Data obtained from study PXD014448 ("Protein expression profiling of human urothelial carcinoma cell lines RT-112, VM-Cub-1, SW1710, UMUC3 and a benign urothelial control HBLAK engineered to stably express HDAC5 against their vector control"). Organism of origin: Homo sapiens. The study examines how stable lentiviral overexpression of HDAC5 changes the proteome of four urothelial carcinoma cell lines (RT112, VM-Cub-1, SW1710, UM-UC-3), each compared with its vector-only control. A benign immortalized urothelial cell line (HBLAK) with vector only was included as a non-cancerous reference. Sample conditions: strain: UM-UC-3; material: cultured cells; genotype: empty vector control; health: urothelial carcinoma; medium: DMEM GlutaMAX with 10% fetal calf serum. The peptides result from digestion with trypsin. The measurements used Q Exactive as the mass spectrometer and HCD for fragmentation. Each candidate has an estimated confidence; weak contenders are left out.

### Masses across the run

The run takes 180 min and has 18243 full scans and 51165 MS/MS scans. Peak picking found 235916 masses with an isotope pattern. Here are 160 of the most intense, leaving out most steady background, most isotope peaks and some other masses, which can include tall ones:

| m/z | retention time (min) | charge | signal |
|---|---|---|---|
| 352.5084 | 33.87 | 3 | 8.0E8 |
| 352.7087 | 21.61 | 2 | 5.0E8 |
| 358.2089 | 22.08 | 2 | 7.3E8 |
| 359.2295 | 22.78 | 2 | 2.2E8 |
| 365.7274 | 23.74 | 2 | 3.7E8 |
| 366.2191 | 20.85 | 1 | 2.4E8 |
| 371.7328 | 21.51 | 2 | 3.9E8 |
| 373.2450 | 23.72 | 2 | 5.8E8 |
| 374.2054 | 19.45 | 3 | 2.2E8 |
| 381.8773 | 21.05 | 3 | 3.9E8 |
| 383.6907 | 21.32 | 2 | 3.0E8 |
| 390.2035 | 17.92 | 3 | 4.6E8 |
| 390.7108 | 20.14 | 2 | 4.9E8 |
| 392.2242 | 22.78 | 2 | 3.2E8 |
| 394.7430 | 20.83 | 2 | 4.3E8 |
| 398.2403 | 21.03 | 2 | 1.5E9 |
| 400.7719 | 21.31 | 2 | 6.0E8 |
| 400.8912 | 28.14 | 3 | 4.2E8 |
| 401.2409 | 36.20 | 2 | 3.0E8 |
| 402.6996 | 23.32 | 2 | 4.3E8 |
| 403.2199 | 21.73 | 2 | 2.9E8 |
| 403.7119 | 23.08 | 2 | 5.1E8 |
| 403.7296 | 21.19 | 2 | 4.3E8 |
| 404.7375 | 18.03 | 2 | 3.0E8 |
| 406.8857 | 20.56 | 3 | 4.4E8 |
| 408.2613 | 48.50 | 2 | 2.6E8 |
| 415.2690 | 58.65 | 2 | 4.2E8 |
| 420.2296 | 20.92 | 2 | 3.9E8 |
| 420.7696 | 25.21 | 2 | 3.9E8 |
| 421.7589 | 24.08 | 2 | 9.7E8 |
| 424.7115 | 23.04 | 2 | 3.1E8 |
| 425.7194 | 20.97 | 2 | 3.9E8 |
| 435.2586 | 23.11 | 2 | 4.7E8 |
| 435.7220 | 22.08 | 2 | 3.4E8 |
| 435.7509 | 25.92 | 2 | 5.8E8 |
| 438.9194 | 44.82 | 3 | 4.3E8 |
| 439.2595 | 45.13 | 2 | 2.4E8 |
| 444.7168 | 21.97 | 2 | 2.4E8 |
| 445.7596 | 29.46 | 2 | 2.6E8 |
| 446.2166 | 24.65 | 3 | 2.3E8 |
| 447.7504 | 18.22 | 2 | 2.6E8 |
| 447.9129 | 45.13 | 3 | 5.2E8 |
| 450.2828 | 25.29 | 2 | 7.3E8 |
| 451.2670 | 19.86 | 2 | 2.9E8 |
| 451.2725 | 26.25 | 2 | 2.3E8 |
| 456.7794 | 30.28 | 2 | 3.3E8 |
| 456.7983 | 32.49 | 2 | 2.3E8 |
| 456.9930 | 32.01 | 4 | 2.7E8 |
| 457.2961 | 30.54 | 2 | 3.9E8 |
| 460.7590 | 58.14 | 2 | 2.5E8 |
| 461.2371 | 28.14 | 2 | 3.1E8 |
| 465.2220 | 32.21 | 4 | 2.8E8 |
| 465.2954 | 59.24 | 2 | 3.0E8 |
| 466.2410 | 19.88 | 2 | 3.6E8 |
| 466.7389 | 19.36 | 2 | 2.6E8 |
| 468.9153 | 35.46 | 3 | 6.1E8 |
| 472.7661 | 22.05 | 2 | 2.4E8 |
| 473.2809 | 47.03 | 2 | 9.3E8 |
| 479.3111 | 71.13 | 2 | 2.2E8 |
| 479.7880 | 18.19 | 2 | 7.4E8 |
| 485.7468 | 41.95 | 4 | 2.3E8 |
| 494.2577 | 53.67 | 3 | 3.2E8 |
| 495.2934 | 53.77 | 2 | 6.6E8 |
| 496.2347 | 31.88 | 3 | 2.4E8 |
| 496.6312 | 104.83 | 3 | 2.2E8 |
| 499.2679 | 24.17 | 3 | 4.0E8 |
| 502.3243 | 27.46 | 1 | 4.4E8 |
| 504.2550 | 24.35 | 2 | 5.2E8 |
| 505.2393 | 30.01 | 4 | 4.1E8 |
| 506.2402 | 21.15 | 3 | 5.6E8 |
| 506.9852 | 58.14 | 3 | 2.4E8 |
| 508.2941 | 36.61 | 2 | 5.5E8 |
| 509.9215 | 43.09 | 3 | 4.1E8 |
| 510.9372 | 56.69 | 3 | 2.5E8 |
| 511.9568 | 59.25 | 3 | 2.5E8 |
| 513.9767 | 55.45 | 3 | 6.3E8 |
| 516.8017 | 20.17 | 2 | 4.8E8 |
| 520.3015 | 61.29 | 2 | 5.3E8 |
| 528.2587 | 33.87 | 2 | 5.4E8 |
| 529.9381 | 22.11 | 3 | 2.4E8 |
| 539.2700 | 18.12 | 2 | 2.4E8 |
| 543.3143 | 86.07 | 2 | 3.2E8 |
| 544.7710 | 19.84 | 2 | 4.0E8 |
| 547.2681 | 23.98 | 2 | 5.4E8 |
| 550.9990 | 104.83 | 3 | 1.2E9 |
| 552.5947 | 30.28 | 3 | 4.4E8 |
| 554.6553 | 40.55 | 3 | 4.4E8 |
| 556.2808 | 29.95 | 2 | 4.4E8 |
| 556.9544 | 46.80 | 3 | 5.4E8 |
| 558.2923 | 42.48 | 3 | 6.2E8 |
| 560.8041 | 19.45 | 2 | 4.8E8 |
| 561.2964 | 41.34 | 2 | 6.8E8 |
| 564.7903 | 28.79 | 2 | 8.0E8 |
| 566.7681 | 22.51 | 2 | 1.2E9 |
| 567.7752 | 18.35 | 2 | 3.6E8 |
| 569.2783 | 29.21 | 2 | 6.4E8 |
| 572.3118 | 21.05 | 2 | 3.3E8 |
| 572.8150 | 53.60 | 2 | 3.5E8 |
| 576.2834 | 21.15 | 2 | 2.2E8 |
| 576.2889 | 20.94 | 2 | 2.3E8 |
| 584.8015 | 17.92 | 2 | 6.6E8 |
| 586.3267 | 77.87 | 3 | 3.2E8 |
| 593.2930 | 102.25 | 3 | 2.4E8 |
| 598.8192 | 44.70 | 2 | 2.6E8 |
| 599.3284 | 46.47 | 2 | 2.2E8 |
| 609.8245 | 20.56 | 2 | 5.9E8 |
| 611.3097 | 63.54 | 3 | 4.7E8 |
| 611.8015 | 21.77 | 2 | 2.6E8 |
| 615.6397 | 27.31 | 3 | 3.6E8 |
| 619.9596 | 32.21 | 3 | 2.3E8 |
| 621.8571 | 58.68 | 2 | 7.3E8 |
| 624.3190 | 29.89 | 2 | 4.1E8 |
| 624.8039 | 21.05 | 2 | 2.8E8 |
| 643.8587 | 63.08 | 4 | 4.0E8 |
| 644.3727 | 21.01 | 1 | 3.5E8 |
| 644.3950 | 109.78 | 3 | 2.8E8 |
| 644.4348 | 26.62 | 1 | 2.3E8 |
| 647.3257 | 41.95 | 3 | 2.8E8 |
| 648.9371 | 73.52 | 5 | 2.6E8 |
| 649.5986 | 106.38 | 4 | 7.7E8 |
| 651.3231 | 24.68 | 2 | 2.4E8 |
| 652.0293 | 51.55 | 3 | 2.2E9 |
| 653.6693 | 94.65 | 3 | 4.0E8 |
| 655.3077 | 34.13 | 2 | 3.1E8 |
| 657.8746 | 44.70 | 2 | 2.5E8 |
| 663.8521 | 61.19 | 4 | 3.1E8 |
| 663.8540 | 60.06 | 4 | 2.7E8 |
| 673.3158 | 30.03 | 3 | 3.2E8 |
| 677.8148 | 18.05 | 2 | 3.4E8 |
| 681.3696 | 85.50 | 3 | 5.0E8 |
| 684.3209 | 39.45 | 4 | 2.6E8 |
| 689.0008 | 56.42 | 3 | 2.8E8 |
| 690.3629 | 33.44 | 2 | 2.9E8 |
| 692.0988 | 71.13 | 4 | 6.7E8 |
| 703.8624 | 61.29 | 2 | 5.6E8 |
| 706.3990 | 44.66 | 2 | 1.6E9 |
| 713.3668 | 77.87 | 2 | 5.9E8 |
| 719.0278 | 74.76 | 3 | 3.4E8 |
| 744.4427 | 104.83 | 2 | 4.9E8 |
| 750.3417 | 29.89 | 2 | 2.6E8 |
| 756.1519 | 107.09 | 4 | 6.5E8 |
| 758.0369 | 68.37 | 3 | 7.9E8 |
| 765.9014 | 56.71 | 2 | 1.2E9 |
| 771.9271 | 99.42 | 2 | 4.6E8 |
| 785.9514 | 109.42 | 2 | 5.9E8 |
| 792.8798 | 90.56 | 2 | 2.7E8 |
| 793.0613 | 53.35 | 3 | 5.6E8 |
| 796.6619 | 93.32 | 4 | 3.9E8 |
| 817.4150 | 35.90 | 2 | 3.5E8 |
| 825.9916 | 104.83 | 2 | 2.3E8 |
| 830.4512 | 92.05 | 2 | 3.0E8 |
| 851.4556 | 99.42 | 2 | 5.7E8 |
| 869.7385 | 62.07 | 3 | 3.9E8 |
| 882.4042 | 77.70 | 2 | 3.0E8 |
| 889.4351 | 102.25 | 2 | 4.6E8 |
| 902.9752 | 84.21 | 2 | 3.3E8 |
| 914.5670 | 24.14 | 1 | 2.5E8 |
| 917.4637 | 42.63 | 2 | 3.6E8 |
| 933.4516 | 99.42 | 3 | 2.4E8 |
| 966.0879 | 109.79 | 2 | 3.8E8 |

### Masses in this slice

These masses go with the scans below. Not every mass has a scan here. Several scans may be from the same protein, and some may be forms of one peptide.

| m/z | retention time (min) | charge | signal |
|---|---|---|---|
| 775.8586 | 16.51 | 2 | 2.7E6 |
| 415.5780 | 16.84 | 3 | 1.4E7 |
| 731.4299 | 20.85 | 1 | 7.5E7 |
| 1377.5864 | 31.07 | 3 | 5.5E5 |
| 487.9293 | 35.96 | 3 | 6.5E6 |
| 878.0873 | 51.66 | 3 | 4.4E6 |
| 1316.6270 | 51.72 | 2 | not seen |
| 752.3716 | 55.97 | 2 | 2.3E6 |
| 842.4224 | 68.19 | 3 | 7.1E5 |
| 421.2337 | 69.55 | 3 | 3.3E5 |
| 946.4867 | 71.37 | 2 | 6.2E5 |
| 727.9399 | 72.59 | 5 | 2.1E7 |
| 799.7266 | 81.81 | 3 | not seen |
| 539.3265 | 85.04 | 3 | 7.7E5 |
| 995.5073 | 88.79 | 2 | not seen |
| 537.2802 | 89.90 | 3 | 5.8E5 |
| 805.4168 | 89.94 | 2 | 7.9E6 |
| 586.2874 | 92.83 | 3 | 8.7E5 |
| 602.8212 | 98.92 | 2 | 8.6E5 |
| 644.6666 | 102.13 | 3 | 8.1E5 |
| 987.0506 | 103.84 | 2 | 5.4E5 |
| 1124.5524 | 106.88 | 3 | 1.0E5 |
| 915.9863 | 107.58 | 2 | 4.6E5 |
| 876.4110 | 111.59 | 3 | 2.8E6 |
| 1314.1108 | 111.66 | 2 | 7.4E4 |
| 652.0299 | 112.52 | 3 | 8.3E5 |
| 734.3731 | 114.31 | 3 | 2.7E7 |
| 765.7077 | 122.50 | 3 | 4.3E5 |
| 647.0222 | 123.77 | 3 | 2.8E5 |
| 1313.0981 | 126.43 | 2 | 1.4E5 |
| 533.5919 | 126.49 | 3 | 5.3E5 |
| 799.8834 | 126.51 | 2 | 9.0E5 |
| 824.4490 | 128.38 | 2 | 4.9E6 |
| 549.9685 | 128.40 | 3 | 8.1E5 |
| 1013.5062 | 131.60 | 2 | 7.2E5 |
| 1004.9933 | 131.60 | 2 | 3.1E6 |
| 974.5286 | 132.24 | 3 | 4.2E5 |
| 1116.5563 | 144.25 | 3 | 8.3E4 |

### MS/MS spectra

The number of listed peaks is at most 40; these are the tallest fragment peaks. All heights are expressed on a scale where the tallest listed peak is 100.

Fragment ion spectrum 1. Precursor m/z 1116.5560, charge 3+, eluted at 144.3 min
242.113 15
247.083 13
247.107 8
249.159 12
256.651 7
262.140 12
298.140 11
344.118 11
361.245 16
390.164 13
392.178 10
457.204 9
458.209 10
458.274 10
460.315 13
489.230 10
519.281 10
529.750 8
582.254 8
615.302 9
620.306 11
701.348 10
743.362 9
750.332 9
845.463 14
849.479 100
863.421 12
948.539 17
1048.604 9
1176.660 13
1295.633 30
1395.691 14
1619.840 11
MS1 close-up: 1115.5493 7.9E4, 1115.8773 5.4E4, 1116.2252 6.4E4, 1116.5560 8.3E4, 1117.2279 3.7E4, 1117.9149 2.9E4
Fragment annotation: 361.25 = y3 +TLK, 460.32 = y4 +V, 849.48 = y7 +PEY, 948.54 = y8 +V, 1176.66 = y10 +EV, 392.18 = b3 +YID, 750.33 = b7, 863.42 = b8 +L, 249.16 = a2, 390.16 = int(PEY), 458.21 = int(YFF)
Suggested sequence: YIDAASELIVYTYFFSASEEVVPEYVTLK via the M+1 peak
Estimated probability: 90%

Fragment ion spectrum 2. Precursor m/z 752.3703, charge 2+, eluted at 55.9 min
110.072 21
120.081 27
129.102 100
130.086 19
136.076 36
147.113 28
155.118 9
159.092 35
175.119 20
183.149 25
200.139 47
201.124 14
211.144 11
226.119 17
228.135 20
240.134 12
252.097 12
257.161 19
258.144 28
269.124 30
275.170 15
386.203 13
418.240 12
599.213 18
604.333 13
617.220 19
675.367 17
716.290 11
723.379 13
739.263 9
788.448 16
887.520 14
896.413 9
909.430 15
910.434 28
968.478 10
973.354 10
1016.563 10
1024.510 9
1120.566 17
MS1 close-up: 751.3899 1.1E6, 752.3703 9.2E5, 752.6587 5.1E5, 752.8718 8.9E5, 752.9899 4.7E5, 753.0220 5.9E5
Fragment annotation: 147.11 = y1 +K, 275.17 = y2 +Q, 604.33 = y5 +SLE, 675.37 = y6 +A, 788.45 = y7 +L, 887.52 = y8 +V, 1016.56 = y9 +E, 617.22 = b5, 716.29 = b6 +V, 129.10 = y1-H2O, 130.09 = y1-NH3, 257.16 = y2-H2O, 258.14 = y2-NH3, 386.20 = y3-H2O, 599.21 = b5-H2O
Suggested sequence: C(pyrocam)TDKEVLASLEQK
Estimated probability: 70%

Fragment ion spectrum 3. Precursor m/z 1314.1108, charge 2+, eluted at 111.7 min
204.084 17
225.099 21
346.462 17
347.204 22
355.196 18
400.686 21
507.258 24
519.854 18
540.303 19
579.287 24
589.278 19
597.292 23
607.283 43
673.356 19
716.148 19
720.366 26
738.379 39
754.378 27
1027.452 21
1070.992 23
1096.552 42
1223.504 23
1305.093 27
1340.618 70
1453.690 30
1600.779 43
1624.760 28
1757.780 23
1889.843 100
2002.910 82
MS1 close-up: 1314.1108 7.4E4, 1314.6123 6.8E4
Fragment annotation: 347.20 = y3 +ATR, 1096.55 = y9, 1340.62 = y11 +ED, 1453.69 = y12 +I, 1600.78 = y13 +F, 1889.84 = y15 +C(cam)E, 2002.91 = y16 +L, 738.38 = b7, 1027.45 = b9 +C(cam)E, 607.28 = b6-H2O, 720.37 = b7-H2O, 225.10 = int(SH)
Suggested sequence: ETGLSHLC(cam)EFIEDC(cam)EFTVLATR
Estimated probability: 90%

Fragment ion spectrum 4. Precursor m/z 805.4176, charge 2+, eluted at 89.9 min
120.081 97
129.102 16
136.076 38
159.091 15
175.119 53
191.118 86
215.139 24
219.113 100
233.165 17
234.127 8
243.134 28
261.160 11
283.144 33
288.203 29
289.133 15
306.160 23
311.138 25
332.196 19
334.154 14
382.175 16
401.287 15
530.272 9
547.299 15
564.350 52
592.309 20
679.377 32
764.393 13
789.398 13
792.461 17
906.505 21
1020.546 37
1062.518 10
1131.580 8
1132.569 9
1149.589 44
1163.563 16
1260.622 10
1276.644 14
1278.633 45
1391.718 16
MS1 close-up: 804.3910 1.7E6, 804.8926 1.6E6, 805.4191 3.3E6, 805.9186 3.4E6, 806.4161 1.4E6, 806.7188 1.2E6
Fragment annotation: 175.12 = y1 +R, 288.20 = y2 +I, 401.29 = y3 +I, 564.35 = y4 +Y, 679.38 = y5 +D, 792.46 = y6 +L, 906.51 = y7 +N, 1020.55 = y8 +N, 1149.59 = y9 +E, 1278.63 = y10 +E, 1391.72 = y11 +L, 219.11 = b2 +AF, 332.20 = b3 +L, 1131.58 = y9-H2O, 1132.57 = y9-NH3, 1260.62 = y10-H2O, 191.12 = a2, 215.14 = int(LE-CO), 233.17 = int(FL-CO), 243.13 = int(LE), 261.16 = int(FL), 120.08 = F immonium, 136.08 = Y immonium
Suggested sequence: AFLEENNLDYIIR
Estimated probability: 99%

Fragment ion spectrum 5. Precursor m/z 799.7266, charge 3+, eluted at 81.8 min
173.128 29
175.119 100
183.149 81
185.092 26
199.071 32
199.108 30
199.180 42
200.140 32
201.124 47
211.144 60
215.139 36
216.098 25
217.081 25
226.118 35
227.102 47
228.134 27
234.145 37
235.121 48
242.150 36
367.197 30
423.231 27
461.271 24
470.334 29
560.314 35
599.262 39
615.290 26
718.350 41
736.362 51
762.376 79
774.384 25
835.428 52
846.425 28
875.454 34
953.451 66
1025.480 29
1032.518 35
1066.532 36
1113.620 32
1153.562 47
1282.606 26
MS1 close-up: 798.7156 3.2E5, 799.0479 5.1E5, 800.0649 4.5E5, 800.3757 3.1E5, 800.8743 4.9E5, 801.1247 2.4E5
Fragment annotation: 234.15 = y2 +SK, 461.27 = y4 +QV, 1032.52 = y9, 235.12 = b2 +HP, 736.36 = b7, 835.43 = b8 +V, 718.35 = b7-H2O
Suggested sequence: HPSVESVVQC(cam)EIDEDVIQVSK
Estimated probability: 90%

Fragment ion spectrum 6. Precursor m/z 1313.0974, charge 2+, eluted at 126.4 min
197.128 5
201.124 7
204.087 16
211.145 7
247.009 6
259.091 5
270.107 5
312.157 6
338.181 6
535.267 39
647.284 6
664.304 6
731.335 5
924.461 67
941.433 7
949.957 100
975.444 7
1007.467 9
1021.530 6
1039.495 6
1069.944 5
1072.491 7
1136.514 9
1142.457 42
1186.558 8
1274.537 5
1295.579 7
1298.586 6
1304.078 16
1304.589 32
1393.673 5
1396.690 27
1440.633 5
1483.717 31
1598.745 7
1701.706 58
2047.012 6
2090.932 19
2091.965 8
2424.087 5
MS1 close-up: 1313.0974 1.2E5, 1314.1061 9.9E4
Fragment annotation: 535.27 = y4, 664.30 = y5 +E, 924.46 = y7 +FI, 1039.50 = y8 +D, 1186.56 = y9 +F, 1396.69 = y11 +PL, 1483.72 = y12 +S, 1598.75 = y13 +D, 949.96 = y16^2+ +GSR, 1007.47 = y17^2+ +D, 1136.51 = y19^2+ +EE, 1142.46 = b10, 1701.71 = b15, 2090.93 = b18 +FIE, 647.28 = y5-NH3, 941.43 = y16-NH3^2+, 197.13 = a2, 1304.08 = precursor-H2O^2+, 1304.59 = precursor-NH3^2+, 211.15 = int(PL), 259.09 = int(EE)
Suggested sequence: (pyro)-QLEEEDGSRDSPLFDFIESC(cam)LR
Estimated probability: 99%

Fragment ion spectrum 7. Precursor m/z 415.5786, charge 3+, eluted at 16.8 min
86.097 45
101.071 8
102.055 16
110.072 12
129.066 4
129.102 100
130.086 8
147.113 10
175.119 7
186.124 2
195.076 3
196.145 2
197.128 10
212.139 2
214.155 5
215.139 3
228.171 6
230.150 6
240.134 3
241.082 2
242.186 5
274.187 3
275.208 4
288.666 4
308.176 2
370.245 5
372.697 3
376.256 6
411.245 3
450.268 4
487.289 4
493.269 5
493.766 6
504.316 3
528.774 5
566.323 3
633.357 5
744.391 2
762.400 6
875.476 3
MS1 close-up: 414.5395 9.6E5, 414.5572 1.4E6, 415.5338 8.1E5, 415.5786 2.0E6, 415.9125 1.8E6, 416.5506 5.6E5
Fragment annotation: 147.11 = y1 +K, 129.10 = b2^2+ +KK, 308.18 = b5^2+ +TQE, 744.39 = b6 +E, 372.70 = b6^2+, 493.27 = b9^2+ +VAA, 130.09 = y1-NH3, 242.19 = y2-H2O, 212.14 = int(KT-H2O), 230.15 = int(KT), 86.10 = L/I immonium, 101.07 = Q immonium, 102.06 = E immonium
Suggested sequence: KKTQEEVAALK
Estimated probability: 80%

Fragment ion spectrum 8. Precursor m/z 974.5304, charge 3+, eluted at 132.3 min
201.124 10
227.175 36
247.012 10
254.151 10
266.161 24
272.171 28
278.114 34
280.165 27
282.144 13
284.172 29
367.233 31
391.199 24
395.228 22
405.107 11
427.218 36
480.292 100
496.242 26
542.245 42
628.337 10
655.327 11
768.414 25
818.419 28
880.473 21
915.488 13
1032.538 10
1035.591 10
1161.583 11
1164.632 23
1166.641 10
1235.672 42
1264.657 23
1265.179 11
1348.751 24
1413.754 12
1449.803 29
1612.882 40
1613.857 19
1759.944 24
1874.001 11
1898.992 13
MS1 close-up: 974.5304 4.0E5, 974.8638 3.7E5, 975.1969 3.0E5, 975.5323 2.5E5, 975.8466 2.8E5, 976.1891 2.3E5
Fragment annotation: 284.17 = y2 +HK, 480.29 = y4 +PV, 1035.59 = y9, 1164.63 = y10 +E, 1235.67 = y11 +A, 1348.75 = y12 +I, 1449.80 = y13 +T, 1612.88 = y14 +Y, 1759.94 = y15 +F, 880.47 = y15^2+, 282.14 = b3 +(pyro)-QGL, 395.23 = b4 +L, 266.16 = y2-H2O, 254.15 = a3, 367.23 = a4, 201.12 = int(SL), 227.18 = int(LL), 427.22 = int(PSLE), 542.25 = int(PSLED), 655.33 = int(PSLEDL)
Suggested sequence: (pyro)-QGLLPSLEDLLFYTIAEGQEKIPVHK
Estimated probability: 90%

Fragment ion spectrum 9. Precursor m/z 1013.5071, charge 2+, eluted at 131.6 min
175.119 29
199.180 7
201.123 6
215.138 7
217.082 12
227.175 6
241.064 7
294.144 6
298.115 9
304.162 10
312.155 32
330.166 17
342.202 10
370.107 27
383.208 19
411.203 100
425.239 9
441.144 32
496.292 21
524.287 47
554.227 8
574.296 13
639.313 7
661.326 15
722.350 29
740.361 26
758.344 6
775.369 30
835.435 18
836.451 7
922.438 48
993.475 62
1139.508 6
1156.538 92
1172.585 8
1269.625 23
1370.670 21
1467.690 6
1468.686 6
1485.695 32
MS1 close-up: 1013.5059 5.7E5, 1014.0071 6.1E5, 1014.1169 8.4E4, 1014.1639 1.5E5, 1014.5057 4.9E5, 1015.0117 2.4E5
Fragment annotation: 175.12 = y1 +R, 304.16 = y2 +E, 574.30 = y5 +GNV, 661.33 = y6 +S, 775.37 = y7 +N, 922.44 = y8 +F, 993.48 = y9 +A, 1156.54 = y10 +Y, 1269.63 = y11 +L, 1370.67 = y12 +T, 1485.70 = y13 +D, 758.34 = y7-NH3, 1139.51 = y10-NH3, 1467.69 = y13-H2O, 298.12 = b2-NH3, 411.20 = b3-NH3, 524.29 = b4-NH3, 639.31 = b5-NH3, 740.36 = b6-NH3, 199.18 = int(LI-CO), 215.14 = int(TL), 217.08 = int(DT), 227.18 = int(LI), 312.16 = int(IDT-H2O), 330.17 = int(IDT), 342.20 = int(LID), 1468.69 = y13-H2O iso1
Suggested sequence: QWLIDTLYAFNSGNVER
Estimated probability: 99%

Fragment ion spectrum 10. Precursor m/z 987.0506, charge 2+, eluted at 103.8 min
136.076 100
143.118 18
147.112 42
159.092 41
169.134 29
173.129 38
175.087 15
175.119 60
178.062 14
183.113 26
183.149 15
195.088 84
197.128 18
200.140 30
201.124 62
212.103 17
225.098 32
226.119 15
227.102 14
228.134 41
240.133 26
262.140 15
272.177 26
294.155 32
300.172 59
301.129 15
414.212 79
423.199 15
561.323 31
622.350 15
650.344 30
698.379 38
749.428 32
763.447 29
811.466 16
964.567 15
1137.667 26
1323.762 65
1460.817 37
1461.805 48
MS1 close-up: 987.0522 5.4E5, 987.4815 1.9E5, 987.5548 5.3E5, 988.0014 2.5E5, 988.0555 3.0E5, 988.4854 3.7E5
Fragment annotation: 147.11 = y1 +K, 262.14 = y2 +D, 561.32 = y5 +SLV, 698.38 = y6 +H, 811.47 = y7 +L, 1137.67 = y10 +LNV, 1323.76 = y12 +SV, 1460.82 = y13 +H, 300.17 = b2 +IW, 414.21 = b3 +N, 650.34 = b5 +VH, 272.18 = a2, 622.35 = a5, 159.09 = W immonium
Suggested sequence: IWNVHSVLNVLHSLVDK
Estimated probability: 99%

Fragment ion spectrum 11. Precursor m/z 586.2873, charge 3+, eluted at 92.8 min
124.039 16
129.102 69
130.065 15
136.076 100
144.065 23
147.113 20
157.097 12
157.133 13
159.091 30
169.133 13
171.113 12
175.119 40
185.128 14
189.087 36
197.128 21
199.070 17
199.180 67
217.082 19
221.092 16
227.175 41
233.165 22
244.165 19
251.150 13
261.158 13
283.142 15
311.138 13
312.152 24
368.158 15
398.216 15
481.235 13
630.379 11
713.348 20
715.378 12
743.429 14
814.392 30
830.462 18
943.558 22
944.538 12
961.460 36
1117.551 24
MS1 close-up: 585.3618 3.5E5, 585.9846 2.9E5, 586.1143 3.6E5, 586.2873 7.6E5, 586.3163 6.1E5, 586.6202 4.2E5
Fragment annotation: 175.12 = y1 +R, 713.35 = y5, 814.39 = y6 +T, 961.46 = y7 +F, 481.24 = y7^2+, 1117.55 = y9 +GV, 217.08 = b2 +DT, 199.07 = b2-H2O, 312.15 = b3-H2O, 189.09 = a2, 129.10 = int(GV-CO), 157.10 = int(GV), 221.09 = int(YG), 233.17 = int(LF-CO), 261.16 = int(LF), 283.14 = int(FY-CO), 311.14 = int(FY), 368.16 = int(FYG), 136.08 = Y immonium, 159.09 = W immonium
Suggested sequence: DTLFYGVFTSQWHR
Estimated probability: 90%

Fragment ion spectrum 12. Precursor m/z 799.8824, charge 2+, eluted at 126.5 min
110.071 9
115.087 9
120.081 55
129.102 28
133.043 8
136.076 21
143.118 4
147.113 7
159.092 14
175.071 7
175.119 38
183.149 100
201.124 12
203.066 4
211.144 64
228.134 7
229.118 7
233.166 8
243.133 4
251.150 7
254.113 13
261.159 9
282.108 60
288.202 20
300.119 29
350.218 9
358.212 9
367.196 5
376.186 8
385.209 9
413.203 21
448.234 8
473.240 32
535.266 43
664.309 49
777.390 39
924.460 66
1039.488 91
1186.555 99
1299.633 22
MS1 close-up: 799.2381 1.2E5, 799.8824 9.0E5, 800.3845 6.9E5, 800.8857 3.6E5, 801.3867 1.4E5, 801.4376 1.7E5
Compared with scan 6, this peptide measures about 1026.43 Da lighter. Shared peaks include that scan's y4, y5, y7, y8 and y9.
Fragment annotation: 175.12 = y1 +R, 288.20 = y2 +L, 448.23 = y3 +C(cam), 535.27 = y4 +S, 664.31 = y5 +E, 777.39 = y6 +I, 924.46 = y7 +F, 1039.49 = y8 +D, 1186.56 = y9 +F, 1299.63 = y10 +L, 203.07 = b2 +DS, 300.12 = b3 +P, 413.20 = b4 +L, 282.11 = b3-H2O, 175.07 = a2, 385.21 = a4, 183.15 = int(PL-CO), 211.14 = int(PL), 233.17 = int(LF-CO), 243.13 = int(IE), 261.16 = int(LF), 358.21 = int(PLF), 376.19 = int(LFD), 473.24 = int(PLFD), 120.08 = F immonium, 133.04 = C(cam) immonium
Suggested sequence: DSPLFDFIESC(cam)LR
Estimated probability: 99%

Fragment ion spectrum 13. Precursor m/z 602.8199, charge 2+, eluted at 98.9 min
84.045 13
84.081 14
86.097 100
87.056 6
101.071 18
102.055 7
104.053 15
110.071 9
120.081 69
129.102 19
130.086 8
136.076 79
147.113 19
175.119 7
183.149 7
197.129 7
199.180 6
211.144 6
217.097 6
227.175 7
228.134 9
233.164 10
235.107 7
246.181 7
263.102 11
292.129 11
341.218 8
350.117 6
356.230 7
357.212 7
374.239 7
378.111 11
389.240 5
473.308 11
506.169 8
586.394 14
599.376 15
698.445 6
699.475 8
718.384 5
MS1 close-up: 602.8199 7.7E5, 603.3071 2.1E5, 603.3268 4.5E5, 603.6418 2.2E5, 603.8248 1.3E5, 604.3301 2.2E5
Fragment annotation: 147.11 = y1 +K, 246.18 = y2 +V, 374.24 = y3 +Q, 473.31 = y4 +V, 586.39 = y5 +L, 699.48 = y6 +I, 378.11 = b3 +C(pyrocam)AY, 506.17 = b4 +Q, 129.10 = y1-H2O, 130.09 = y1-NH3, 356.23 = y3-H2O, 357.21 = y3-NH3, 350.12 = a3, 199.18 = int(IL-CO), 227.18 = int(IL), 228.13 = int(VQ), 235.11 = int(AY), 292.13 = int(YQ), 341.22 = int(LVQ), 84.05 = Q-NH3 immonium, 84.08 = K-NH3 immonium, 86.10 = L/I immonium, 101.07 = Q immonium, 136.08 = Y immonium
Suggested sequence: C(pyrocam)AYQILVQVK
Estimated probability: 70%

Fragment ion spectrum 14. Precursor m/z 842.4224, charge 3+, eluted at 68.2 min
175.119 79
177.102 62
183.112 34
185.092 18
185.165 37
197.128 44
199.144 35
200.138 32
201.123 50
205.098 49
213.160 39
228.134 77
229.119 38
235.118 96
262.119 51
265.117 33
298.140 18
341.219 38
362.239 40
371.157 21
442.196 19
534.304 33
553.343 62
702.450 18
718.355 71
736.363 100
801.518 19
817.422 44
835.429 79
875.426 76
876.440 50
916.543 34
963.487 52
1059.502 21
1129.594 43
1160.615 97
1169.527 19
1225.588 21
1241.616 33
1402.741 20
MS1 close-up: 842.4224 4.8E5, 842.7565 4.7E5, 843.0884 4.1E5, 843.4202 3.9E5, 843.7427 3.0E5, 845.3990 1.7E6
Compared with scan 5, the neutral mass is about 128.09 Da heavier. Shared peaks include that scan's b2, b7 and b8. Shifted by that mass: that scan's y2 to 362.24 (y3 here), y9 to 1160.62 (y10 here).
Fragment annotation: 362.24 = y3 +SKK, 702.45 = y6 +IQV, 801.52 = y7 +V, 916.54 = y8 +D, 1160.62 = y10 +DE, 1402.74 = y12 +EI, 235.12 = b2 +HP, 736.36 = b7, 835.43 = b8 +V, 963.49 = b9 +Q, 718.36 = b7-H2O, 817.42 = b8-H2O, 341.22 = int(VIQ)
Suggested sequence: HPSVESVVQC(cam)EIDEDVIQVSKK
Estimated probability: 90%

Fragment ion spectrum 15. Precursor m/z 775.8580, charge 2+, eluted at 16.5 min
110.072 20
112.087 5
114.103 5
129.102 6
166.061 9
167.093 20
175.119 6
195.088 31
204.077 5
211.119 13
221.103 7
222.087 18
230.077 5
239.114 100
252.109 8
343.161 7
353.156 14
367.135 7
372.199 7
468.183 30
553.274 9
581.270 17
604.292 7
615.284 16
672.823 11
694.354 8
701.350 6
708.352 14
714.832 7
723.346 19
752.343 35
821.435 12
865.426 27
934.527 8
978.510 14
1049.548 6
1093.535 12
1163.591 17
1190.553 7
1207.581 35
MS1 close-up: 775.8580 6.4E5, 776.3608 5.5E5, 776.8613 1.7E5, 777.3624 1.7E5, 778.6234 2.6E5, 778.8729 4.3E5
Fragment annotation: 175.12 = y1 +R, 581.27 = y5, 112.09 = R-NH3 immonium
Suggested sequence: TRGC(cam)SDPVPQ(deam)YGGR
Estimated probability: 20%
Other possibilities: TRGC(cam)SDPVPQYGGR via the M+1 peak, probability 10%

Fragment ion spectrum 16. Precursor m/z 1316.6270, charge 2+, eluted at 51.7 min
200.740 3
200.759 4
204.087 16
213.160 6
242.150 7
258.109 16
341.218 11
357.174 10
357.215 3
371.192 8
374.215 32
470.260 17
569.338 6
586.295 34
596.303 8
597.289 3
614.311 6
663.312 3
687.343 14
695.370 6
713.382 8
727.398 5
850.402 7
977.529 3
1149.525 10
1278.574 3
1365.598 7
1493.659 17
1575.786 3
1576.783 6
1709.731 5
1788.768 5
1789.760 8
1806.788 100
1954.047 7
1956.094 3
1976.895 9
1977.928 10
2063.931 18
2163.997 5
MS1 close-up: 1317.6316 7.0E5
Fragment annotation: 374.22 = y3 +AQR, 586.30 = y5 +PD, 687.34 = y6 +T, 850.40 = y7 +Y, 1149.53 = y10 +GNQ, 1278.57 = y11 +E, 1365.60 = y12 +S, 1493.66 = y14 +GA, 1709.73 = y16 +SE, 1806.79 = y17 +P, 1976.90 = y19 +GL, 2063.93 = y20 +S, 213.16 = b2 +VI, 341.22 = b3 +Q, 470.26 = b4 +E, 713.38 = b7 +VSG, 1788.77 = y17-H2O, 1789.76 = y17-NH3, 695.37 = b7-H2O, 242.15 = int(IQ), 258.11 = int(QE), 357.17 = int(QEV), 357.22 = int(VSGL), 371.19 = int(IQE)
Suggested sequence: VIQEVSGLPSEGASEGNQYTPDAQR
Estimated probability: 99%

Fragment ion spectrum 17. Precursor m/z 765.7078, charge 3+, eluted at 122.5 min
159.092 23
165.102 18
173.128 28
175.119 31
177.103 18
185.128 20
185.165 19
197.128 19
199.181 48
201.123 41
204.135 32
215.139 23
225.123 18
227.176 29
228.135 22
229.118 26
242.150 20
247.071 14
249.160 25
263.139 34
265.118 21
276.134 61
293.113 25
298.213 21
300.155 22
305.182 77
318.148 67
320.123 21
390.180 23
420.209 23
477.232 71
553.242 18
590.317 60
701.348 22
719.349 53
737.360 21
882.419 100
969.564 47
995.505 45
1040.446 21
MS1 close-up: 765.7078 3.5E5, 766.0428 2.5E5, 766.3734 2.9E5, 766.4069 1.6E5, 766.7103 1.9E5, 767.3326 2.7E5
Fragment annotation: 204.14 = y2 +GK, 305.18 = y3 +T, 420.21 = y4 +D, 477.23 = y5 +G, 590.32 = y6 +L, 719.35 = y7 +E, 882.42 = y8 +Y, 995.51 = y9 +L, 276.13 = b2 +FQ, 390.18 = b3 +N, 553.24 = b4 +Y, 737.36 = b6 +LA, 1040.45 = b9 +MDG, 701.35 = y7-H2O, 185.13 = int(LA), 199.18 = int(LL-CO), 227.18 = int(LL), 265.12 = int(YE-CO), 293.11 = int(YE), 300.16 = int(ELG), 320.12 = int(DGF)
Suggested sequence: FQNYLAMDGFLLYELGDTGK
Estimated probability: 99%

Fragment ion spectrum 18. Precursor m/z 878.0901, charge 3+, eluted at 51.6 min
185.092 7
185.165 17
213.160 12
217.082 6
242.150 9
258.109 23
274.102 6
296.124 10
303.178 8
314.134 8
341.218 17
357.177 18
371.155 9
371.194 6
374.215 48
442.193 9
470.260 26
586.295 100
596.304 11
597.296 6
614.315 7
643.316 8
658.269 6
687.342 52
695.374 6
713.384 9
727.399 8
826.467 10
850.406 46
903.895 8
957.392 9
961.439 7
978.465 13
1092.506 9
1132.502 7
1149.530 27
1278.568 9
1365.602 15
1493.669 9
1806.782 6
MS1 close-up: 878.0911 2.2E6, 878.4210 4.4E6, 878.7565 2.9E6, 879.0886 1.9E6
Same neutral mass as scan 16, in a different charge state and at about the same time. Shared peaks include scan 16's y5, y6, y7, y10, y11, y12, y14 and y17.
Fragment annotation: 303.18 = y2 +QR, 374.22 = y3 +A, 586.30 = y5 +PD, 687.34 = y6 +T, 850.41 = y7 +Y, 978.47 = y8 +Q, 1092.51 = y9 +N, 1149.53 = y10 +G, 1278.57 = y11 +E, 1365.60 = y12 +S, 1493.67 = y14 +GA, 1806.78 = y17 +PSE, 903.90 = y17^2+, 213.16 = b2 +VI, 341.22 = b3 +Q, 470.26 = b4 +E, 713.38 = b7 +VSG, 826.47 = b8 +L, 961.44 = y8-NH3, 1132.50 = y10-NH3, 695.37 = b7-H2O, 185.17 = a2, 185.09 = int(PS), 217.08 = int(SE), 242.15 = int(IQ), 258.11 = int(QE), 274.10 = int(SEG), 296.12 = int(PSE-H2O), 314.13 = int(PSE), 357.18 = int(QEV), 371.16 = int(PSEG), 371.19 = int(IQE), 442.19 = int(PSEGA)
Suggested sequence: VIQEVSGLPSEGASEGNQYTPDAQR
Estimated probability: 99%

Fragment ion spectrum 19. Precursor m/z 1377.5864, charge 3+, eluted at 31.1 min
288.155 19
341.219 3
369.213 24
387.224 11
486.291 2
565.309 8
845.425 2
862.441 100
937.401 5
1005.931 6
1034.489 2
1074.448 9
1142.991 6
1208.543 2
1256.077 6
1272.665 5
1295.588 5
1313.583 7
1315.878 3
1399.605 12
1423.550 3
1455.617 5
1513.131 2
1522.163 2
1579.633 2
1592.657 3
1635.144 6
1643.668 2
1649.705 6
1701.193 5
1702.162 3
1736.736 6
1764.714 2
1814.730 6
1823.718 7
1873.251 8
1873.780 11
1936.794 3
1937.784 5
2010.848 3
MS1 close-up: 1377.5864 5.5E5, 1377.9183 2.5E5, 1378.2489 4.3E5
Fragment annotation: 565.31 = y4, 862.44 = y7 +PAE, 1034.49 = y9 +GD, 1208.54 = y11 +SS, 1295.59 = y12 +S, 1455.62 = y13 +C(cam), 1592.66 = y14 +H, 1736.74 = y16 +GS, 1873.78 = y17 +H, 937.40 = y17^2+, 2010.85 = y18 +H, 1005.93 = y18^2+, 1074.45 = y19^2+ +H, 1142.99 = y20^2+ +H, 1256.08 = y22^2+ +LL, 1313.58 = y23^2+ +D, 1399.61 = y25^2+ +GD, 1643.67 = y29^2+, 1701.19 = y30^2+ +D, 288.16 = b3 +SVT, 387.22 = b4 +V, 486.29 = b5 +V, 1635.14 = b30^2+, 845.43 = y7-NH3, 1513.13 = y27-NH3^2+, 1814.73 = y32-NH3^2+, 369.21 = b4-H2O
Suggested sequence: SVTVVEDDEDEDGDDLLHHHHGSHC(cam)SSSGDPAEYNLR
Estimated probability: 99%

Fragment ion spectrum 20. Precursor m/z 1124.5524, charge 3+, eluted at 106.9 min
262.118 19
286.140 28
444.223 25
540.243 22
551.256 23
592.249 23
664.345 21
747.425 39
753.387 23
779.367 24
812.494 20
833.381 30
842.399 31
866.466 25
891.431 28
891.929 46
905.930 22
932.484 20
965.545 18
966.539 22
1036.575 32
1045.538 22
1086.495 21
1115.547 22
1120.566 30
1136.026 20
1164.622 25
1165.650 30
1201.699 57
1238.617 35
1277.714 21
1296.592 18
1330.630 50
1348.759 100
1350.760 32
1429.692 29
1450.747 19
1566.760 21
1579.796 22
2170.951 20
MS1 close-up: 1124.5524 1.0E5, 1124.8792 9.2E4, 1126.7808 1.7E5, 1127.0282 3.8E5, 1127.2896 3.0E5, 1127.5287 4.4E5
Fragment annotation: 1115.55 = y9, 1330.63 = y11 +SQ, 1429.69 = y12 +V, 1566.76 = y13 +H, 2170.95 = y18, 444.22 = b5-H2O
Suggested sequence: SLFGGVITNNVVSLDC(cam)EHVSQTAEEFYTVR
Estimated probability: 60%

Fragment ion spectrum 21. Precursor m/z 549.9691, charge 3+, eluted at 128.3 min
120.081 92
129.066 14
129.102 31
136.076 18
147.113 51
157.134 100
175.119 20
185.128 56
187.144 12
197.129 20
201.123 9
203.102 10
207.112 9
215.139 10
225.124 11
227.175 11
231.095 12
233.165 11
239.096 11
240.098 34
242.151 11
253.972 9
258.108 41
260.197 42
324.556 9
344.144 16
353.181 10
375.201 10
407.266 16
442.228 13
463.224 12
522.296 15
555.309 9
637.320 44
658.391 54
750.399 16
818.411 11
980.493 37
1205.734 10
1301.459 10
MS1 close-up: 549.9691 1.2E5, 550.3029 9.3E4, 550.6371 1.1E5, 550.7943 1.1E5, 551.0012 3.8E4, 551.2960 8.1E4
Fragment annotation: 147.11 = y1 +K, 260.20 = y2 +L, 407.27 = y3 +F, 522.30 = y4 +D, 637.32 = y5 +D, 750.40 = y6 +L, 980.49 = y8 +TE, 185.13 = b2 +AL, 442.23 = b4 +EQ, 555.31 = b5 +L, 129.10 = y1-H2O, 157.13 = a2, 187.14 = int(LT-CO), 197.13 = int(LT-H2O), 203.10 = int(TE-CO), 215.14 = int(LT), 227.18 = int(LL), 231.10 = int(TE), 240.10 = int(EQ-H2O), 242.15 = int(QL), 258.11 = int(EQ), 344.14 = int(LDD), 120.08 = F immonium
Suggested sequence: ALEQLLTELDDFLK
Estimated probability: 99%

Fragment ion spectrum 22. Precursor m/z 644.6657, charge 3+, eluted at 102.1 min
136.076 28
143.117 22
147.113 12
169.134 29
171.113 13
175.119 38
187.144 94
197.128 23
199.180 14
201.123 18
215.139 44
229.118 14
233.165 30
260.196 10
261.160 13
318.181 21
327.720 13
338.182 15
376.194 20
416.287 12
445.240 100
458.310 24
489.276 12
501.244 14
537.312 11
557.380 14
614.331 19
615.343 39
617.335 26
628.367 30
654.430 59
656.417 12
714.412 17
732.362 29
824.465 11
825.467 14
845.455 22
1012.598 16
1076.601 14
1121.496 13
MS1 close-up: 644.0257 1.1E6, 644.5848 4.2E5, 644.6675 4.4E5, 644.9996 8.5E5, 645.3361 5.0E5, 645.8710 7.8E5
Fragment annotation: 147.11 = y1 +K, 445.24 = y5, 615.34 = y7 +GL, 714.41 = y8 +V, 845.46 = y9 +M, 215.14 = b2 +TI, 197.13 = b2-H2O, 187.14 = a2
Suggested sequence: TIEEC(cam)EVILMVGLPGSGK
Estimated probability: 90%
Probably co-isolated: TVHYLPILFIDQLSNR, 3+, precursor 643.69. Ions: 175.12 = y1, 201.12 = b2, 338.18 = b3, 376.19 = y3, 489.28 = y4, 501.24 = b4, 614.33 = b5, 617.34 = y5, 732.36 = y6, 824.47 = b7

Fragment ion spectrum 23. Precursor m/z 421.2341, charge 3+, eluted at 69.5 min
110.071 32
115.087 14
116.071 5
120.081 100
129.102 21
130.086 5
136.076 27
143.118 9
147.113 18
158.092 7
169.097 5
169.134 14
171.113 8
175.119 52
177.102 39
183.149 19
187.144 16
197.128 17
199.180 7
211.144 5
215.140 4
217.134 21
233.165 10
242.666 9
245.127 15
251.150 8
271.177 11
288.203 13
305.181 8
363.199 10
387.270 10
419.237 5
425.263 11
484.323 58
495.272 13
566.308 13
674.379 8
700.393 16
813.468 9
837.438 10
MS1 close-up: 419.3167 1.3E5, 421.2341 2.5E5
Fragment annotation: 175.12 = y1 +R, 288.20 = y2 +I, 425.26 = y3 +H, 700.39 = y5 +FQ, 813.47 = y6 +L, 837.44 = b7, 158.09 = y1-NH3, 271.18 = y2-NH3, 177.10 = a2, 217.13 = int(FP-CO), 245.13 = int(FP), 251.15 = int(HI), 110.07 = H immonium, 120.08 = F immonium
Suggested sequence: GFPFLFQHIR
Estimated probability: 99%

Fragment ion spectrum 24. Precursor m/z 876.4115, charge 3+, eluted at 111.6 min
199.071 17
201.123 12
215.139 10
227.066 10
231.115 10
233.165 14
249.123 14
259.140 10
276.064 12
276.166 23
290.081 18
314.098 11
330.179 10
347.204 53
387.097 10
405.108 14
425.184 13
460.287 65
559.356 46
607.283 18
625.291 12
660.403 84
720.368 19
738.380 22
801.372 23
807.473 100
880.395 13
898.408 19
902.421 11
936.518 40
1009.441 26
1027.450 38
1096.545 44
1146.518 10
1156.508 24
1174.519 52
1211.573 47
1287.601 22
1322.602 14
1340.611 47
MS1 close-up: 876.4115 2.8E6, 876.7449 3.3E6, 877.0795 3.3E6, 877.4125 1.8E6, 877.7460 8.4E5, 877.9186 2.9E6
Same neutral mass as scan 3, in a different charge state and at about the same time. Recurring here: scan 3's b7, b9, y3, y9 and y11.
Fragment annotation: 276.17 = y2 +TR, 347.20 = y3 +A, 460.29 = y4 +L, 559.36 = y5 +V, 660.40 = y6 +T, 807.47 = y7 +F, 936.52 = y8 +E, 1096.55 = y9 +C(cam), 1211.57 = y10 +D, 1340.61 = y11 +E, 625.29 = b6, 738.38 = b7 +L, 898.41 = b8 +C(cam), 1027.45 = b9 +E, 1174.52 = b10 +F, 1287.60 = b11 +I, 259.14 = y2-NH3, 330.18 = y3-NH3, 1322.60 = y11-H2O, 607.28 = b6-H2O, 720.37 = b7-H2O, 880.40 = b8-H2O, 1009.44 = b9-H2O, 1156.51 = b10-H2O, 1146.52 = a10, 201.12 = int(LS), 231.12 = int(FT-H2O), 249.12 = int(FT), 276.06 = int(DC(cam)), 290.08 = int(C(cam)E), 387.10 = int(EDC(cam)-H2O), 405.11 = int(EDC(cam))
Suggested sequence: ETGLSHLC(cam)EFIEDC(cam)EFTVLATR
Estimated probability: 99%

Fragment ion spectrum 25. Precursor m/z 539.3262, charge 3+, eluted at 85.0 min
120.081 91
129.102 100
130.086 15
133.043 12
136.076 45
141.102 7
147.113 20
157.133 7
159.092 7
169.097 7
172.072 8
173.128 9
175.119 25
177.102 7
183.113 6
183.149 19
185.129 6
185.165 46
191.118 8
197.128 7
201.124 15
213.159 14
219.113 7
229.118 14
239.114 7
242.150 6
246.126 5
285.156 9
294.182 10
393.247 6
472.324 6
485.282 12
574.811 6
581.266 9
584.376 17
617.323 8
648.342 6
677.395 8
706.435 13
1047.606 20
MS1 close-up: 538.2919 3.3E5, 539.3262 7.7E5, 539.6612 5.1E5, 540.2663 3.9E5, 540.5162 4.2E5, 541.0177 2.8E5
Fragment annotation: 147.11 = y1 +K, 1047.61 = y9, 213.16 = b2 +LV, 129.10 = y1-H2O, 130.09 = y1-NH3, 185.17 = a2, 136.08 = Y immonium
Suggested sequence: LVEVKPSLVIDYLK
Estimated probability: 60%

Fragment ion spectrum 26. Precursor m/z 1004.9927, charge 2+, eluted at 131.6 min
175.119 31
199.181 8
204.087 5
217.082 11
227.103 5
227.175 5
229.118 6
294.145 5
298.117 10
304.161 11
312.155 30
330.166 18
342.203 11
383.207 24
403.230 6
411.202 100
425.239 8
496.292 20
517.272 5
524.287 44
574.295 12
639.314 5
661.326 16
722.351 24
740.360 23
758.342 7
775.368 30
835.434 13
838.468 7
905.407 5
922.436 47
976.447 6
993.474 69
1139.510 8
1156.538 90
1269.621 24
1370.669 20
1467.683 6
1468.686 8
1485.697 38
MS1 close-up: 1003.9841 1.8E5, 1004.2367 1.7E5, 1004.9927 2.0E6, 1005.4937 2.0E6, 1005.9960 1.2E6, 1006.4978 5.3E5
Compared with scan 9, this peptide measures about 17.03 Da lighter. The peaks in common include that scan's y6, y7, y8, y9, y10, y11, y12 and y13.
Fragment annotation: 175.12 = y1 +R, 304.16 = y2 +E, 403.23 = y3 +V, 517.27 = y4 +N, 574.30 = y5 +G, 661.33 = y6 +S, 775.37 = y7 +N, 922.44 = y8 +F, 993.47 = y9 +A, 1156.54 = y10 +Y, 1269.62 = y11 +L, 1370.67 = y12 +T, 1485.70 = y13 +D, 298.12 = b2 +(pyro)-QW, 411.20 = b3 +L, 524.29 = b4 +I, 639.31 = b5 +D, 740.36 = b6 +T, 758.34 = y7-NH3, 905.41 = y8-NH3, 976.45 = y9-NH3, 1139.51 = y10-NH3, 1467.68 = y13-H2O, 722.35 = b6-H2O, 835.43 = b7-H2O, 383.21 = a3, 496.29 = a4, 199.18 = int(LI-CO), 217.08 = int(DT), 227.18 = int(LI), 229.12 = int(ID), 312.16 = int(IDT-H2O), 330.17 = int(IDT), 342.20 = int(LID), 1468.69 = y13-H2O iso1
Suggested sequence: (pyro)-QWLIDTLYAFNSGNVER
Estimated probability: 99%

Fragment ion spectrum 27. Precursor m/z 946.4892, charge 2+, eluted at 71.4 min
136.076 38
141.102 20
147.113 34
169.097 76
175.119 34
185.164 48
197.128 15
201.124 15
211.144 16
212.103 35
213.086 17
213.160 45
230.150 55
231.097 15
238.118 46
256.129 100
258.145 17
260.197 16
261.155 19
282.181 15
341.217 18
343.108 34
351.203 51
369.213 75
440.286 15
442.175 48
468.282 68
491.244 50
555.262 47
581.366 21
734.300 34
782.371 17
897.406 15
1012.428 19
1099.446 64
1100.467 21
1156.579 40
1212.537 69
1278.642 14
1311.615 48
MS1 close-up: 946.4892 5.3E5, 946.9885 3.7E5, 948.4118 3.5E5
Fragment annotation: 147.11 = y1 +K, 261.16 = y2 +N, 491.24 = y4 +TE, 782.37 = y6 +YQ, 897.41 = y7 +D, 1012.43 = y8 +D, 1099.45 = y9 +S, 1212.54 = y10 +I, 1311.62 = y11 +V, 213.16 = b2 +VL, 468.28 = b5 +PAS, 581.37 = b6 +L, 185.16 = a2, 440.29 = a5, 238.12 = int(PAS-H2O), 256.13 = int(PAS), 282.18 = int(LPA), 369.21 = int(LPAS), 136.08 = Y immonium
Suggested sequence: VLPASLVISDDYQTENK
Estimated probability: 99%

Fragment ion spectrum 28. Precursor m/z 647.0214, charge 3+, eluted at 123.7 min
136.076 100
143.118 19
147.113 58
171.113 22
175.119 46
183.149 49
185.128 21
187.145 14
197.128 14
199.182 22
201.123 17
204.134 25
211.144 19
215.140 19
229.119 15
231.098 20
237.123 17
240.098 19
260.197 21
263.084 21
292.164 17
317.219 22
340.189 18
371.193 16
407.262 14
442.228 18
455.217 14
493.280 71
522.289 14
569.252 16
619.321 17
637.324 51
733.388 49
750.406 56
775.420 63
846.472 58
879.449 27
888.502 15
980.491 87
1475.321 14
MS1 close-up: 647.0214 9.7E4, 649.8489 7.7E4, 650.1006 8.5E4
Relative to scan 21, the neutral mass is about 291.16 Da heavier. Shared peaks include scan 21's y1, y2, y3, y4, y5, y6 and y8. Moved by the same mass: scan 21's b4 to 733.39 (b6 here), b5 to 846.47 (b7 here).
Fragment annotation: 147.11 = y1 +K, 260.20 = y2 +L, 407.26 = y3 +F, 204.13 = y3^2+, 522.29 = y4 +D, 637.32 = y5 +D, 750.41 = y6 +L, 879.45 = y7 +E, 980.49 = y8 +T, 888.50 = y15^2+, 292.16 = b2 +YK, 733.39 = b6, 846.47 = b7 +L, 185.13 = int(AL), 187.15 = int(LT-CO), 197.13 = int(LT-H2O), 201.12 = int(LD-CO), 215.14 = int(LT), 229.12 = int(LD), 231.10 = int(TE), 371.19 = int(LEQ), 442.23 = int(ALEQ), 136.08 = Y immonium
Suggested sequence: YKALEQLLTELDDFLK
Estimated probability: 99%

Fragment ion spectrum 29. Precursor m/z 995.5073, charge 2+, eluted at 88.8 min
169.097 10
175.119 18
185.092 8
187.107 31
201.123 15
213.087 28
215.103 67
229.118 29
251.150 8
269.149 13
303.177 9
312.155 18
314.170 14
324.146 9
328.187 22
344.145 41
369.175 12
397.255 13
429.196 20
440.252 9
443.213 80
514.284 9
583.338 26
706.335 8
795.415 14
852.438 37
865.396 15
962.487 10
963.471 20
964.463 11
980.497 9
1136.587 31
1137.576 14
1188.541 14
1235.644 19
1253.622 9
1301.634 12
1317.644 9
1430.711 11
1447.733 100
Fragment annotation: 1447.73 = y14, 429.20 = b4, 187.11 = y2-NH3, 1301.63 = y13-NH3, 1430.71 = y14-NH3
Suggested sequence: LEGELEELKAQMASAGQGK via the M+1 peak
Estimated probability: 45%

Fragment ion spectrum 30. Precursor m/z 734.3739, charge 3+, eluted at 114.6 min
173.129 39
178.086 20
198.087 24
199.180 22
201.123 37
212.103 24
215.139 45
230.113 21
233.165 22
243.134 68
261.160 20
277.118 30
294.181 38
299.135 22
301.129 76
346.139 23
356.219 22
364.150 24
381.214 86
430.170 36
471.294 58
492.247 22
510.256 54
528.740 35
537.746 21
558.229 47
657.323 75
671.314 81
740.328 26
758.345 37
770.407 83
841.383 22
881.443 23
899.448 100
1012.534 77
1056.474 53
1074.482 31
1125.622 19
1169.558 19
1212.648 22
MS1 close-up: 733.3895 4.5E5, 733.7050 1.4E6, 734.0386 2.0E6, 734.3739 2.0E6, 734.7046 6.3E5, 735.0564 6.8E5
Fragment annotation: none made
Suggested sequence: unassigned

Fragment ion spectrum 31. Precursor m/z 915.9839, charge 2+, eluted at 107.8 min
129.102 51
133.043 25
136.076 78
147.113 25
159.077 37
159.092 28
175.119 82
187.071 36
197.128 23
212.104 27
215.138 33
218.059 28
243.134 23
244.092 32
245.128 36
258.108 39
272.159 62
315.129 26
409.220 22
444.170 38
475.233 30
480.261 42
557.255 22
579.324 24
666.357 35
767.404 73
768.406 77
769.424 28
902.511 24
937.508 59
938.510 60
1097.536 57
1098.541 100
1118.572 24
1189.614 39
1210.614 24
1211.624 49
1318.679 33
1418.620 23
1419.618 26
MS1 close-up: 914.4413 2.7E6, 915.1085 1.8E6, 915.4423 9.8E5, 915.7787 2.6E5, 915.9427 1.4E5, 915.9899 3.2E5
Fragment annotation: 175.12 = y1 +R, 902.51 = y7, 1118.57 = y9 +TD, 1189.61 = y10 +A, 1318.68 = y11 +E, 159.08 = b2 +SA, 272.16 = b3 +L, 133.04 = C(cam) immonium
Suggested sequence: SALLQEATDC(cam)LILLDR
Estimated probability: 90%

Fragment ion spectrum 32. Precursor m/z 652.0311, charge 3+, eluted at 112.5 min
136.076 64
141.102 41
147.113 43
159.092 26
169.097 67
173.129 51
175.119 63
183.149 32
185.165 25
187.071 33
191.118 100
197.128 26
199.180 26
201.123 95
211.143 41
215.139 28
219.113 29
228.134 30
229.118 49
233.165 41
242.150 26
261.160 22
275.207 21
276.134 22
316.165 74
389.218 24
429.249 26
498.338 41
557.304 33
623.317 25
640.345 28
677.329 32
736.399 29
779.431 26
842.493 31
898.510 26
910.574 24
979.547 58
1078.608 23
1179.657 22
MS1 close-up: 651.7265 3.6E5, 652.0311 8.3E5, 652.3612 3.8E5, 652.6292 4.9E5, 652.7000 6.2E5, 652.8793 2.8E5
Fragment annotation: 147.11 = y1 +K, 275.21 = y2 +K, 779.43 = y6, 979.55 = y8 +SL, 1078.61 = y9 +V, 1179.66 = y10 +T, 219.11 = b2 +AF, 316.17 = b3 +P, 191.12 = a2, 389.22 = int(FLQ), 429.25 = int(PAFL), 557.30 = int(PAFLQ)
Suggested sequence: AFPAFLQTVSLEDFLKK
Estimated probability: 99%

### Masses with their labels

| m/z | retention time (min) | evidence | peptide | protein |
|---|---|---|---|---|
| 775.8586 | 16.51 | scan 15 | TRGC(cam)SDPVPQ(deam)YGGR (only a guess) | HMCN1, if the peptide is right |
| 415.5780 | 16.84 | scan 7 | KKTQEEVAALK (uncertain) | ERC1, if the peptide is right |
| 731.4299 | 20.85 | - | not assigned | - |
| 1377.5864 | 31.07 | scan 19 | SVTVVEDDEDEDGDDLLHHHHGSHC(cam)SSSGDPAEYNLR | LMNA |
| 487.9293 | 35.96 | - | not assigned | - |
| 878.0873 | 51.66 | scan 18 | VIQEVSGLPSEGASEGNQYTPDAQR | AFAP1L2 |
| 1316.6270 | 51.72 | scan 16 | VIQEVSGLPSEGASEGNQYTPDAQR | AFAP1L2 |
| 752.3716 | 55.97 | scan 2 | C(pyrocam)TDKEVLASLEQK (uncertain) | AFAP1L2, if the peptide is right |
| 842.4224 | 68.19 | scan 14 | HPSVESVVQC(cam)EIDEDVIQVSKK | SRM |
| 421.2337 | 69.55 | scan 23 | GFPFLFQHIR | USP34 |
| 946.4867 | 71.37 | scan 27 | VLPASLVISDDYQTENK | TTI2 |
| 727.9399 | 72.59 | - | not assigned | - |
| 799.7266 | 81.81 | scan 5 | HPSVESVVQC(cam)EIDEDVIQVSK | SRM |
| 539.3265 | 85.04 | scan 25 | LVEVKPSLVIDYLK (uncertain) | PARP14, if the peptide is right |
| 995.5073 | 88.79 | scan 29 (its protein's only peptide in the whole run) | LEGELEELKAQMASAGQGK via the M+1 peak (only a guess) | MYH14, if the peptide is right (rests on one peptide) |
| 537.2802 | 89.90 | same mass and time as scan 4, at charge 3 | AFLEENNLDYIIR | PPP5C |
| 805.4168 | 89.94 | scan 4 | AFLEENNLDYIIR | PPP5C |
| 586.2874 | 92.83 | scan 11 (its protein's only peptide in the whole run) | DTLFYGVFTSQWHR | SEMA4B (rests on one peptide) |
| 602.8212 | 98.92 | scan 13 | C(pyrocam)AYQILVQVK (uncertain) | PPP5C, if the peptide is right |
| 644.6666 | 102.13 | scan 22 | TIEEC(cam)EVILMVGLPGSGK | HNRNPUL2 |
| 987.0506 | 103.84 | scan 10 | IWNVHSVLNVLHSLVDK | EIF3L |
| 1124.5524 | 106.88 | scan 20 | SLFGGVITNNVVSLDC(cam)EHVSQTAEEFYTVR (uncertain) | USP34, if the peptide is right |
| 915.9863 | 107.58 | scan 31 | SALLQEATDC(cam)LILLDR | TTI2 |
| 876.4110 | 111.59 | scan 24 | ETGLSHLC(cam)EFIEDC(cam)EFTVLATR | COPG1 |
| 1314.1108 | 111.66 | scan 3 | ETGLSHLC(cam)EFIEDC(cam)EFTVLATR | COPG1 |
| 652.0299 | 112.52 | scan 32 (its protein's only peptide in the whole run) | AFPAFLQTVSLEDFLKK | NDUFAF6 (rests on one peptide) |
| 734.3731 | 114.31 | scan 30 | not assigned | - |
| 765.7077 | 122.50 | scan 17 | FQNYLAMDGFLLYELGDTGK | TMX3 |
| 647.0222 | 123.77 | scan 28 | YKALEQLLTELDDFLK | AFAP1L2 |
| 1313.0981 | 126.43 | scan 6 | (pyro)-QLEEEDGSRDSPLFDFIESC(cam)LR | COPG1 |
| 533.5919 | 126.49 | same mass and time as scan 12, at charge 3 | DSPLFDFIESC(cam)LR | COPG1 |
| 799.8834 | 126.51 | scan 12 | DSPLFDFIESC(cam)LR | COPG1 |
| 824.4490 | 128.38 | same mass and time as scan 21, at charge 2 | ALEQLLTELDDFLK | AFAP1L2 |
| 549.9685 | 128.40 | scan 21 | ALEQLLTELDDFLK | AFAP1L2 |
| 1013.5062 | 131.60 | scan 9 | QWLIDTLYAFNSGNVER | PSMD13 |
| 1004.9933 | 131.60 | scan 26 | (pyro)-QWLIDTLYAFNSGNVER | PSMD13 |
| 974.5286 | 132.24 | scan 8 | (pyro)-QGLLPSLEDLLFYTIAEGQEKIPVHK | GLS |
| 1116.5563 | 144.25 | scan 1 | YIDAASELIVYTYFFSASEEVVPEYVTLK via the M+1 peak | TMX3 |

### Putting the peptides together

- Scans 1 and 17: 2 peptides of Protein disulfide-isomerase TMX3 (TMX3, Q96JJ7). These scans cover residues 167-195 and 228-247 of its 454 residues.
- Scans 3, 6, 12 and 24: 3 peptides of Coatomer subunit gamma-1 (COPG1, Q9Y678). These scans cover residues 239-260 and 433-454 of its 874 residues.
- Scans 5 and 14: 2 peptides of Spermidine synthase (SRM, P19623). These scans cover residues 114-135 of its 302 residues.
- Scans 16, 18, 21 and 28: 3 peptides of Actin filament-associated protein 1-like 2 (AFAP1L2, Q8N4X5). These scans cover residues 4-19 and 265-289 of its 818 residues. Scan 2 may belong here too.
- Scans 27 and 31: 2 peptides of TELO2-interacting protein 2 (TTI2, Q6NXR4). These scans cover residues 248-264 and 452-467 of its 508 residues.